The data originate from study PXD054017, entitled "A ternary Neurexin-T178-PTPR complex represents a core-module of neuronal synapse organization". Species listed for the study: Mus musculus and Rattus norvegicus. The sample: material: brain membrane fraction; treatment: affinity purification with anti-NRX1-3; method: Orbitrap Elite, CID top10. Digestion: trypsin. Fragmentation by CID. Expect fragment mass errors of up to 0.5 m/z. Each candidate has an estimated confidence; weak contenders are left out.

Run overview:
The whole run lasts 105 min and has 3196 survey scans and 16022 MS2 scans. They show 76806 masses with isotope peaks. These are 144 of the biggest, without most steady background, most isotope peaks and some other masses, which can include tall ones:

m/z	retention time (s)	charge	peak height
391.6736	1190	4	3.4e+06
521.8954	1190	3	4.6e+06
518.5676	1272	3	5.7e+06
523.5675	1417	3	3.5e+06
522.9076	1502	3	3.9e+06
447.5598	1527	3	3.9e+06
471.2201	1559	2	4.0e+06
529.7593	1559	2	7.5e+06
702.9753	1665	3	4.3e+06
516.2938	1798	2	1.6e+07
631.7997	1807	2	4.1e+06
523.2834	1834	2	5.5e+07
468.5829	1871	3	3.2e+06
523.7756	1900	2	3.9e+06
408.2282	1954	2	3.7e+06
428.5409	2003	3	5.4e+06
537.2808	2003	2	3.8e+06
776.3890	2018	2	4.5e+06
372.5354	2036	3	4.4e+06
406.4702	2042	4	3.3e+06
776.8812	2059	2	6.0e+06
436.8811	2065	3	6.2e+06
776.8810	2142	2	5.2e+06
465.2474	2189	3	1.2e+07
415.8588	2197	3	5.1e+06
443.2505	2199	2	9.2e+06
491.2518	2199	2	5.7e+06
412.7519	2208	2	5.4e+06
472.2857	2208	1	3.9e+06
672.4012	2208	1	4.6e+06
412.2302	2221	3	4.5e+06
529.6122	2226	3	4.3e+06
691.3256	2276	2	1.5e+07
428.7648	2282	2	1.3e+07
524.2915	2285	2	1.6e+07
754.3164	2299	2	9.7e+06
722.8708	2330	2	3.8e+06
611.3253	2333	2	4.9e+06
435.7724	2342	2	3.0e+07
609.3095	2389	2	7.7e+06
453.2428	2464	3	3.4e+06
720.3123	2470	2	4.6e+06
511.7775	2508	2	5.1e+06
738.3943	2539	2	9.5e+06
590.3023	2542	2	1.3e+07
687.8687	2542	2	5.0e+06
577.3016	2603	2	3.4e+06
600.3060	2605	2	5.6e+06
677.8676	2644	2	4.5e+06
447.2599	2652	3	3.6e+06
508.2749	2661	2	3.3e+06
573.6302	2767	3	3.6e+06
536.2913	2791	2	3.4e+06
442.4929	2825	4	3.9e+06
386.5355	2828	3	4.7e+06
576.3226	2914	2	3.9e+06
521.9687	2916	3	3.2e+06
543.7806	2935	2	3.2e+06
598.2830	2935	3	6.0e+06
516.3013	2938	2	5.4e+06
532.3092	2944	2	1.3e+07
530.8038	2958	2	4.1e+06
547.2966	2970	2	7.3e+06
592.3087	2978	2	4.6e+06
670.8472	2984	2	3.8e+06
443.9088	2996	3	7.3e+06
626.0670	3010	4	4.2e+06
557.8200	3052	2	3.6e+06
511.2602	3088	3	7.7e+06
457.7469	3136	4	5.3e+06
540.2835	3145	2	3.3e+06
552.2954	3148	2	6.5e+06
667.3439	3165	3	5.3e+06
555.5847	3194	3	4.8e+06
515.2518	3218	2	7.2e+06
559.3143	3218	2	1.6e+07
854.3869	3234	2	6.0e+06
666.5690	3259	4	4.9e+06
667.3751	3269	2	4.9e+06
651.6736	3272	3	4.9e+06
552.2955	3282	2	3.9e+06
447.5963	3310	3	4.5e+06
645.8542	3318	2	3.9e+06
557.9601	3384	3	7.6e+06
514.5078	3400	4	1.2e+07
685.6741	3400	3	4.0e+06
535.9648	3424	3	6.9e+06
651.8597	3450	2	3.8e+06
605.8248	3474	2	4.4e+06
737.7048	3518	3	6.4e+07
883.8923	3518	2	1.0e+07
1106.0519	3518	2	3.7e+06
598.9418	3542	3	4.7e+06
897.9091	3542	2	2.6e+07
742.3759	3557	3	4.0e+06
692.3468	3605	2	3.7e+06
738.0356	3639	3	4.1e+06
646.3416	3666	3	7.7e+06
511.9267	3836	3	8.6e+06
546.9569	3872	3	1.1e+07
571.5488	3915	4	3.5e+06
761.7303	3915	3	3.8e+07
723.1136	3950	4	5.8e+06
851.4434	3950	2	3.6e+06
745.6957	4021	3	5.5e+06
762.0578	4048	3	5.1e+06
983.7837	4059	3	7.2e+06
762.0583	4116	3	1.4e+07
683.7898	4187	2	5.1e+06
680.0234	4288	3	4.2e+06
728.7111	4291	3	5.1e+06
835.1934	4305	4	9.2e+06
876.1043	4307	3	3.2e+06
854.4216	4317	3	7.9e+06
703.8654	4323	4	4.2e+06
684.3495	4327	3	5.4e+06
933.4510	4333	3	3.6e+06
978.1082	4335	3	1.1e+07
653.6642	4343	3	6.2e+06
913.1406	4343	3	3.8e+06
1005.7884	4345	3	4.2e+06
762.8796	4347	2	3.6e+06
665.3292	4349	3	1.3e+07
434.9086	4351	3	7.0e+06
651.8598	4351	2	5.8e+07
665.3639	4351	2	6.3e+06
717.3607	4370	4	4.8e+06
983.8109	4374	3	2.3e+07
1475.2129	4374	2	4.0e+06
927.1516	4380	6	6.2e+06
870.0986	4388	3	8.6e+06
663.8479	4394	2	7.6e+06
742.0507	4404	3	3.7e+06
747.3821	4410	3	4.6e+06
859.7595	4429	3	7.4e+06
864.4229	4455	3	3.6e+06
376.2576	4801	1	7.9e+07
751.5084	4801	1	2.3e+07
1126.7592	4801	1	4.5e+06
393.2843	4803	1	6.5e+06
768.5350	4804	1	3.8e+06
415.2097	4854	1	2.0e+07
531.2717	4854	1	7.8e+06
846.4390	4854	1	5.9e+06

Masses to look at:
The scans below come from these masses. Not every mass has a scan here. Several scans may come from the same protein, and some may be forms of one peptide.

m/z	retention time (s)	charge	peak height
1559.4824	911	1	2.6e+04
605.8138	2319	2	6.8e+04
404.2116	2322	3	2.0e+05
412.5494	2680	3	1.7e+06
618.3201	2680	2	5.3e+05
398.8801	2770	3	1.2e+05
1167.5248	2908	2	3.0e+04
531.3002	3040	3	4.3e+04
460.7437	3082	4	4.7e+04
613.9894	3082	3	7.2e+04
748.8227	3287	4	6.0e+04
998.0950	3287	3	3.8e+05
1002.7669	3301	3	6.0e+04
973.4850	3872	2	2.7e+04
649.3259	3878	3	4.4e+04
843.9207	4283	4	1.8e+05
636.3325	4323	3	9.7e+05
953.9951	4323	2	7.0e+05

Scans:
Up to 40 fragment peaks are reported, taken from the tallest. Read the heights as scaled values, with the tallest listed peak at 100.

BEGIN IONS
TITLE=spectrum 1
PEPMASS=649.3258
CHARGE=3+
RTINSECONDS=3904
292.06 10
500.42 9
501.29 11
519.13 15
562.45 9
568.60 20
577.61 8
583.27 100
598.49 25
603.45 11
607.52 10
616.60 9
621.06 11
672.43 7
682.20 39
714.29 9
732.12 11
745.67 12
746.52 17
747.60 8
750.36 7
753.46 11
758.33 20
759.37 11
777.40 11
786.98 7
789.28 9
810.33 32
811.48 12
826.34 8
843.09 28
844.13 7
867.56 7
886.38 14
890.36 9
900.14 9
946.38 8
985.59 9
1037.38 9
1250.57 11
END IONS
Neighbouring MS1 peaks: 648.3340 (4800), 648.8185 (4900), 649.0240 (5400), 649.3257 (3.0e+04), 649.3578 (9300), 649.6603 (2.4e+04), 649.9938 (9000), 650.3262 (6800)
Ranking: {"EM[+15.9949]QVASDLFVGGIPPDVR": "90%"}
From: Neurexin-2 (Nrxn2, E9Q7X7)
Fragment assignments: 583.27 = y5 | 292.06 = y5²⁺ | 753.46 = y7 | 810.33 = y8 | 777.40 = b7 | 890.36 = b8 | 1037.38 = b9 | 519.13 = b9²⁺ | 568.60 = b10²⁺ | 1250.57 = b12 | 682.20 = b13²⁺ | 886.38 = b17²⁺ | 826.34 = y16-H2O²⁺ | 900.14 = y17-H2O²⁺ | 811.48 = y8 isotope

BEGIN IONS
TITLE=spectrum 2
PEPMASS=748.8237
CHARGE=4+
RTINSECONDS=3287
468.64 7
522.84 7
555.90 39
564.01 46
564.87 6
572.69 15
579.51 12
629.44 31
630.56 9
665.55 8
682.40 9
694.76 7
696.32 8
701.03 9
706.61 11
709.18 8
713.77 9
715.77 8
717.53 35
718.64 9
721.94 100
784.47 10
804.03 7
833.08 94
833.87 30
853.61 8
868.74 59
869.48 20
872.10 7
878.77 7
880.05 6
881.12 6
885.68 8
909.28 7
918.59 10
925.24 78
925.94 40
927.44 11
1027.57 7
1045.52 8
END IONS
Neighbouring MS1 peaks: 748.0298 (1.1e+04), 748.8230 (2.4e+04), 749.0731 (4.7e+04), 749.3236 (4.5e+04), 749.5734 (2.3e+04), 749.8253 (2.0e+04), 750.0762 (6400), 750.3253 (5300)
Ranking: {"NPC[+57.0215]ANGGLC[+57.0215]TVLAPGEVGC[+57.0215]DC[+57.0215]SHTGFGGK": "90%"}
From: Neurexin-2 (Nrxn2, E9Q7X7)
Fragment assignments: 833.08 = y16²⁺ | 555.90 = y16³⁺ | 868.74 = y17²⁺ | 579.51 = y17³⁺ | 925.24 = y18²⁺ | 1045.52 = b10 | 713.77 = b14²⁺ | 927.44 = b9-NH3 | 784.47 = y15²⁺ or b8

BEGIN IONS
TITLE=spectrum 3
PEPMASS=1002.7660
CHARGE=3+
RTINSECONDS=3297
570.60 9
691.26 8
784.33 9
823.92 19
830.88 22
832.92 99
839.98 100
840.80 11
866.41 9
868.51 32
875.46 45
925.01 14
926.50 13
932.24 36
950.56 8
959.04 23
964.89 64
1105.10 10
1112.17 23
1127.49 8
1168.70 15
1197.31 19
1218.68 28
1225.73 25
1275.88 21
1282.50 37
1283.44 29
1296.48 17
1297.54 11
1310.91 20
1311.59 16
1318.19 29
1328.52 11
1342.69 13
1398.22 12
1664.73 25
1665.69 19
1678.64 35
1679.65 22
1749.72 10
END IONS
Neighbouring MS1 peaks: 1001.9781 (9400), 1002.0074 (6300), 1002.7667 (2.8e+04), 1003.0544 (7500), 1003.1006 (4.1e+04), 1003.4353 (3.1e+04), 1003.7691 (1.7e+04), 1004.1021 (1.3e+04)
Ranking: {"NPC[+57.0215]ANGGLC[+57.0215]TVLAPGEVGC[+71.0371]DC[+57.0215]SHTGFGGK": "35%", "something else": "65%"}
From: Neurexin-2 (Nrxn2, E9Q7X7), if the peptide is right
Fragment assignments: 950.56 = y9 | 1296.48 = y12 | 1678.64 = y16 | 839.98 = y16²⁺ | 1749.72 = y17 | 875.46 = y17²⁺ | 932.24 = y18²⁺ | 1112.17 = y21²⁺ | 1168.70 = y22²⁺ | 1197.31 = y23²⁺ | 1225.73 = y24²⁺ | 1282.50 = y25²⁺ | 1318.19 = y26²⁺ | 1398.22 = y27²⁺ | 964.89 = y28³⁺ | 784.33 = b8 | 1328.52 = b13 | 830.88 = y16-H2O²⁺ | 866.41 = y17-H2O²⁺ | 1127.49 = b11-NH3 | 1311.59 = b13-NH3 | 926.50 = b9-H2O or y27-H2O³⁺ | 1297.54 = y12 isotope | 1679.65 = y16 isotope

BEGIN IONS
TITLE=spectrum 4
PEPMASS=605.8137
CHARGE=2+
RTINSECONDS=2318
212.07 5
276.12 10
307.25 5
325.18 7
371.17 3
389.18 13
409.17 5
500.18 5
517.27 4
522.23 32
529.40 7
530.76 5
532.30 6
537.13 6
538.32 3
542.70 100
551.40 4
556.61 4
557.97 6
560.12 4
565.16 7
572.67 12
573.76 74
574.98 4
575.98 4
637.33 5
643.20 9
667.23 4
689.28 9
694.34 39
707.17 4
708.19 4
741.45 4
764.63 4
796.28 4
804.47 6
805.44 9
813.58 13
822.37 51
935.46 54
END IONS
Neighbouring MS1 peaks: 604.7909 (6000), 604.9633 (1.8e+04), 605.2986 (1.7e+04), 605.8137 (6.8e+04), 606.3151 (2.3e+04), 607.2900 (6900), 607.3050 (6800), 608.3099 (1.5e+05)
Ranking: {"M[+15.9949]KLQGDLSFR": "99%"}
From: Neurexin-2 (Nrxn2, E9Q7X7)
Fragment assignments: 409.17 = y3 | 522.23 = y4 | 637.33 = y5 | 694.34 = y6 | 822.37 = y7 | 935.46 = y8 | 532.30 = y9²⁺ | 276.12 = b2 | 389.18 = b3 | 517.27 = b4 | 689.28 = b6 | 804.47 = y7-H2O | 805.44 = y7-NH3 | 371.17 = b3-H2O | 500.18 = b4-NH3

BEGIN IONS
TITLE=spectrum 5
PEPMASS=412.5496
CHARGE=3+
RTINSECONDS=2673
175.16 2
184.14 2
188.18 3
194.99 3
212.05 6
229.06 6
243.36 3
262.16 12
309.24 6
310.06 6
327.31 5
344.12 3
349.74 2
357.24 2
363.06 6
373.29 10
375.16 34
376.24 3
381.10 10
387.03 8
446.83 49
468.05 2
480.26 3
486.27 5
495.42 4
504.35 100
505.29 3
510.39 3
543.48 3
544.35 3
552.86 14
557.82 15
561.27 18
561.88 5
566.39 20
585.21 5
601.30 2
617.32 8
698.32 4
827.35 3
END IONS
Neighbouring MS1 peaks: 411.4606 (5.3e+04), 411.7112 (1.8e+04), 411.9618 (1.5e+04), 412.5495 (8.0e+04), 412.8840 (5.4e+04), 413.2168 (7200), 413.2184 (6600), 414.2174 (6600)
Ranking: {"NNDFKLELSR": "99%"}
From: Neurexin-2 (Nrxn2, E9Q7X7)
Fragment assignments: 175.16 = y1 | 262.16 = y2 | 375.16 = y3 | 188.18 = y3²⁺ | 617.32 = y5 | 309.24 = y5²⁺ | 373.29 = y6²⁺ | 446.83 = y7²⁺ | 561.27 = y9²⁺ | 229.06 = b2 | 344.12 = b3 | 310.06 = b5²⁺ | 357.24 = y3-H2O | 486.27 = y4-H2O | 212.05 = b2-NH3 | 504.35 = y4 or y8²⁺ | 376.24 = y3 isotope

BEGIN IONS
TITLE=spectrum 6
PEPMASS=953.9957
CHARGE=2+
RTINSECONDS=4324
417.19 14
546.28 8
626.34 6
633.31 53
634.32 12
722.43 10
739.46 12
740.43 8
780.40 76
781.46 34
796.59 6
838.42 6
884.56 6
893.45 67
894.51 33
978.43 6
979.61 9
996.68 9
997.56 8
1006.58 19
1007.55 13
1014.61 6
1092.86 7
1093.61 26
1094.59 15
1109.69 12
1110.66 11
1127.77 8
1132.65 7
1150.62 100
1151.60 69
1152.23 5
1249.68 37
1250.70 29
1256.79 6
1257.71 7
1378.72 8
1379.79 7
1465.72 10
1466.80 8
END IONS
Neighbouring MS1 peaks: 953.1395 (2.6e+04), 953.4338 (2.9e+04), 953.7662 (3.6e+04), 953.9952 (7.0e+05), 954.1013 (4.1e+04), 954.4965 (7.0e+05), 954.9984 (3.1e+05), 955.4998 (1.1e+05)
Ranking: {"LTLNSEVGSLLFSEGGAGR": "99%"}
From: Neurexin-2 (Nrxn2, E9Q7X7)
Fragment assignments: 417.19 = y5 | 546.28 = y6 | 633.31 = y7 | 780.40 = y8 | 893.45 = y9 | 1006.58 = y10 | 1093.61 = y11 | 1150.62 = y12 | 1249.68 = y13 | 1378.72 = y14 | 1465.72 = y15 | 1014.61 = b10 | 1127.77 = b11 | 1132.65 = y12-H2O | 739.46 = b7-H2O | 796.59 = b8-H2O | 884.56 = b9-NH3 | 996.68 = b10-H2O | 1109.69 = b11-H2O | 1256.79 = b12-H2O | 1257.71 = b12-NH3 | 634.32 = y7 isotope | 781.46 = y8 isotope | 894.51 = y9 isotope | 1007.55 = y10 isotope | 1094.59 = y11 isotope | 1151.60 = y12 isotope | 1250.70 = y13 isotope | 1379.79 = y14 isotope | 1466.80 = y15 isotope

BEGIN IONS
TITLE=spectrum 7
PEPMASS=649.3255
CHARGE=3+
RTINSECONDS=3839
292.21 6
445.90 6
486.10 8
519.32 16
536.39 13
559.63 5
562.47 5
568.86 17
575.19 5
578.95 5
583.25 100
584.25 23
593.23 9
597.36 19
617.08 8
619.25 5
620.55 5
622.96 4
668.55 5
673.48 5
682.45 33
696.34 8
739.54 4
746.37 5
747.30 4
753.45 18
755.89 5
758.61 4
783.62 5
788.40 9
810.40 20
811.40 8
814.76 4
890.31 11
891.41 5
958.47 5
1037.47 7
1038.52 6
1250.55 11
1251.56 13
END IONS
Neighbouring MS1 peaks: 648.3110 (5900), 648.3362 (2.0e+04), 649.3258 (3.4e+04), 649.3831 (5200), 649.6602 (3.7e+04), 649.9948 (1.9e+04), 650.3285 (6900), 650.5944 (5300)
The same precursor as scan 1. The peaks in common include scan 1's b9²⁺, b10²⁺, b12, b13²⁺, y5, y5²⁺, y7 and y8.
Ranking: {"EM[+15.9949]QVASDLFVGGIPPDVR": "90%"}
From: Neurexin-2 (Nrxn2, E9Q7X7)
Fragment assignments: 583.25 = y5 | 292.21 = y5²⁺ | 696.34 = y6 | 753.45 = y7 | 810.40 = y8 | 575.19 = b5 | 890.31 = b8 | 1037.47 = b9 | 519.32 = b9²⁺ | 568.86 = b10²⁺ | 597.36 = b11²⁺ | 1250.55 = b12 | 682.45 = b13²⁺ | 559.63 = b10-H2O²⁺ | 673.48 = b13-H2O²⁺ | 584.25 = y5 isotope | 811.40 = y8 isotope

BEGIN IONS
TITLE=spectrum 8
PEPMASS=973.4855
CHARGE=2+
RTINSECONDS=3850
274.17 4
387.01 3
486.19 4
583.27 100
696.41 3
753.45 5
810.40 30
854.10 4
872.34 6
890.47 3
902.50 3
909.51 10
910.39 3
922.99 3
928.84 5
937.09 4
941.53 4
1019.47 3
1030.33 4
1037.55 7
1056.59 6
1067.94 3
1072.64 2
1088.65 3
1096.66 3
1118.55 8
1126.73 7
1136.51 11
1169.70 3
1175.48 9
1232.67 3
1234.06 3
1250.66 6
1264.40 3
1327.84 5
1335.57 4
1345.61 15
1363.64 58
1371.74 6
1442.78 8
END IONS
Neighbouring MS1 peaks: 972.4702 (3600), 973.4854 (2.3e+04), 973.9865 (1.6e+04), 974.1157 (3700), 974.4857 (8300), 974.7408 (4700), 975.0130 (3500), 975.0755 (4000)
The same neutral mass as scan 1, at another charge. Recurring here: that scan's b8, b9, b12, y5, y7 and y8.
Ranking: {"EM[+15.9949]QVASDLFVGGIPPDVR": "99%"}
From: Neurexin-2 (Nrxn2, E9Q7X7)
Fragment assignments: 274.17 = y2 | 583.27 = y5 | 696.41 = y6 | 753.45 = y7 | 810.40 = y8 | 909.51 = y9 | 1056.59 = y10 | 1169.70 = y11 | 1371.74 = y13 | 1442.78 = y14 | 890.47 = b8 | 1037.55 = b9 | 1136.51 = b10 | 1250.66 = b12 | 1363.64 = b13 | 387.01 = b3-H2O | 872.34 = b8-H2O | 1019.47 = b9-H2O | 1118.55 = b10-H2O | 1175.48 = b11-H2O | 1232.67 = b12-H2O | 1345.61 = b13-H2O | 1335.57 = a13 | 910.39 = y9 isotope

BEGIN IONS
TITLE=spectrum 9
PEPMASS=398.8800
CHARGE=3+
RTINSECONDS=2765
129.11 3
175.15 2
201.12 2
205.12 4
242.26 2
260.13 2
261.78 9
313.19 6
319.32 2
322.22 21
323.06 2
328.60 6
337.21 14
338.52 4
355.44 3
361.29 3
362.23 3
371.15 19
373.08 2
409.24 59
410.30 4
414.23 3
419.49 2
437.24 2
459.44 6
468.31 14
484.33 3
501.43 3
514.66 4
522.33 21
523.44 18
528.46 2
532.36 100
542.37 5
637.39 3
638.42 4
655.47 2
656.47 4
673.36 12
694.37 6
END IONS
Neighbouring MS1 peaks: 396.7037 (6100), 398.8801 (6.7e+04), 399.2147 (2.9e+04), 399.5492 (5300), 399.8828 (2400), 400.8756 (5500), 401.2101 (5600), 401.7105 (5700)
Against scan 4, this peptide measures about 15.99 Da lighter. Recurring here: that scan's y3, y4, y5, y6 and y9²⁺. Shifted by that mass: scan 4's b2 to 260.13, b4 to 501.43, b6 to 673.36.
Ranking: {"MKLQGDLSFR": "99%"}
From: Neurexin-2 (Nrxn2, E9Q7X7)
Fragment assignments: 175.15 = y1 | 322.22 = y2 | 409.24 = y3 | 205.12 = y3²⁺ | 522.33 = y4 | 261.78 = y4²⁺ | 637.39 = y5 | 319.32 = y5²⁺ | 694.37 = y6 | 468.31 = y8²⁺ | 532.36 = y9²⁺ | 260.13 = b2 | 501.43 = b4 | 673.36 = b6 | 337.21 = b6²⁺ | 437.24 = b8²⁺ | 410.30 = y3 isotope

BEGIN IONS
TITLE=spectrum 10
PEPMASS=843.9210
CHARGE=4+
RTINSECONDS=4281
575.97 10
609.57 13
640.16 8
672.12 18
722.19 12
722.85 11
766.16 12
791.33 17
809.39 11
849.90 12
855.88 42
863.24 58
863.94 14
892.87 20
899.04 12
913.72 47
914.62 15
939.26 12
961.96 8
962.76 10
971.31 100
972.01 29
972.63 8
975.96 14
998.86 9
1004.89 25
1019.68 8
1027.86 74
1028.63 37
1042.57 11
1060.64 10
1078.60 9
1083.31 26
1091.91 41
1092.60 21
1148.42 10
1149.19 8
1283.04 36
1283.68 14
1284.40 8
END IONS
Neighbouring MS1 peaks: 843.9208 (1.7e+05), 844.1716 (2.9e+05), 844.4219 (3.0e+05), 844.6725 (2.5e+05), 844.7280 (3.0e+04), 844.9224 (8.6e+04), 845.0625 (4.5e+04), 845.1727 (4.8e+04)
Ranking: {"FTLSC[+57.0215]AEPATLQLDTPVADDRWHM[+15.9949]VLLTR": "90%"}
From: Neurexin-2 (Nrxn2, E9Q7X7)
Fragment assignments: 672.12 = y10²⁺ | 863.24 = y14²⁺ | 575.97 = y14³⁺ | 913.72 = y15²⁺ | 609.57 = y15³⁺ | 971.31 = y16²⁺ | 1027.86 = y17²⁺ | 1091.91 = y18²⁺ | 1148.42 = y19²⁺ | 1283.04 = y22²⁺ | 855.88 = y22³⁺ | 1004.89 = y26³⁺ | 1042.57 = y27³⁺ | 809.39 = b7 | 1078.60 = b10 | 961.96 = y16-H2O²⁺ | 791.33 = b7-H2O

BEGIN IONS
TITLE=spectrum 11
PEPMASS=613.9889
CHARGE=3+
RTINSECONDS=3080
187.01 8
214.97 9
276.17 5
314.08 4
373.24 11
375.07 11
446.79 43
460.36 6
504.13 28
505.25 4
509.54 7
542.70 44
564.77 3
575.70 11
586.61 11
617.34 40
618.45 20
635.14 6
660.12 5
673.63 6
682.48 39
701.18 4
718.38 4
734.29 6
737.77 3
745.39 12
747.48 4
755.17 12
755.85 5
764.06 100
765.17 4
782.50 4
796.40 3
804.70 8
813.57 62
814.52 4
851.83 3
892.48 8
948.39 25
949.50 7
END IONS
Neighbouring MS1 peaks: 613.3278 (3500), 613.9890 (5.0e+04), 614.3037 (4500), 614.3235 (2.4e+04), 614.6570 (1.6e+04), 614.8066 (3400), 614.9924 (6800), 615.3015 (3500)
Compared with scan 5, this peptide measures about 604.32 Da heavier. Shared peaks include scan 5's y3, y5, y6²⁺ and y7²⁺. Moved by the same mass: scan 5's b3 to 948.39 (b8 here).
Ranking: {"DVVYKNNDFKLELSR": "99%"}
From: Neurexin-2 (Nrxn2, E9Q7X7)
Fragment assignments: 375.07 = y3 | 617.34 = y5 | 745.39 = y6 | 373.24 = y6²⁺ | 892.48 = y7 | 446.79 = y7²⁺ | 682.48 = y11²⁺ | 764.06 = y12²⁺ | 813.57 = y13²⁺ | 542.70 = y13³⁺ | 575.70 = y14³⁺ | 214.97 = b2 | 314.08 = b3 | 948.39 = b8 | 187.01 = a2 | 504.13 = y4 or y8²⁺ | 949.50 = b8 isotope

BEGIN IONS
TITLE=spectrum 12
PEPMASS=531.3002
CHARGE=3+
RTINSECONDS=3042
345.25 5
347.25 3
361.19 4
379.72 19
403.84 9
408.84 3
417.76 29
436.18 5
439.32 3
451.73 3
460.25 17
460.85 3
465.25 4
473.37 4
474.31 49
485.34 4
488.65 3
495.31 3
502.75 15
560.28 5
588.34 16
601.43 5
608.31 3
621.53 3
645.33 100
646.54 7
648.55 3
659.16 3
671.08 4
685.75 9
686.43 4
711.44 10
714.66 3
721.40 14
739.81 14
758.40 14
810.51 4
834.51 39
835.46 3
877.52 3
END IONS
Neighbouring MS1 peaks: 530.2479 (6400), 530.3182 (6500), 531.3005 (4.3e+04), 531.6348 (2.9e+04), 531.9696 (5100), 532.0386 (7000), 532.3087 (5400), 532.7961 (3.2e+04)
Ranking: {"LGERPPALLGS[+27.9949]QGLR": "90%"}
From: Neurexin-2 (Nrxn2, E9Q7X7)
Fragment assignments: 345.25 = y3 | 473.37 = y4 | 588.34 = y5 | 645.33 = y6 | 758.40 = y7 | 379.72 = y7²⁺ | 711.44 = y13²⁺ | 739.81 = y14²⁺ | 721.40 = b7 | 361.19 = b7²⁺ | 834.51 = b8 | 417.76 = b8²⁺ | 474.31 = b9²⁺ | 502.75 = b10²⁺ | 439.32 = b4-NH3 | 835.46 = b8 isotope

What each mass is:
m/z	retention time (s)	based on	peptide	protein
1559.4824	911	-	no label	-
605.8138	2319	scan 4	M[+15.9949]KLQGDLSFR	Nrxn2
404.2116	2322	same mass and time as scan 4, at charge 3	M[+15.9949]KLQGDLSFR	Nrxn2
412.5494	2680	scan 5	NNDFKLELSR	Nrxn2
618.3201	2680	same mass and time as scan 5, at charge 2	NNDFKLELSR	Nrxn2
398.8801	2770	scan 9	MKLQGDLSFR	Nrxn2
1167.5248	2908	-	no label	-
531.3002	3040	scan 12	LGERPPALLGS[+27.9949]QGLR	Nrxn2
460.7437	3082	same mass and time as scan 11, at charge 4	DVVYKNNDFKLELSR	Nrxn2
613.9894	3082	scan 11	DVVYKNNDFKLELSR	Nrxn2
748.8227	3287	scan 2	NPC[+57.0215]ANGGLC[+57.0215]TVLAPGEVGC[+57.0215]DC[+57.0215]SHTGFGGK	Nrxn2
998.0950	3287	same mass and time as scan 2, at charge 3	NPC[+57.0215]ANGGLC[+57.0215]TVLAPGEVGC[+57.0215]DC[+57.0215]SHTGFGGK	Nrxn2
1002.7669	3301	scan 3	NPC[+57.0215]ANGGLC[+57.0215]TVLAPGEVGC[+71.0371]DC[+57.0215]SHTGFGGK (only a guess)	Nrxn2, if the peptide is right
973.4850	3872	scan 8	EM[+15.9949]QVASDLFVGGIPPDVR	Nrxn2
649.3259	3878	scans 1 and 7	EM[+15.9949]QVASDLFVGGIPPDVR	Nrxn2
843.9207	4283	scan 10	FTLSC[+57.0215]AEPATLQLDTPVADDRWHM[+15.9949]VLLTR	Nrxn2
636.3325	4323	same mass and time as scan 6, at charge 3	LTLNSEVGSLLFSEGGAGR	Nrxn2
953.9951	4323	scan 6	LTLNSEVGSLLFSEGGAGR	Nrxn2

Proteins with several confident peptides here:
- Scans 1, 2, 4, 5, 6, 7, 8, 9, 10, 11 and 12: 8 peptides of Neurexin-2 (Nrxn2, E9Q7X7). These scans cover residues 91-119, 143-160, 184-198, 211-239, 254-272, 453-467 and 476-485 of its 1710 residues. Scan 3 may belong here too.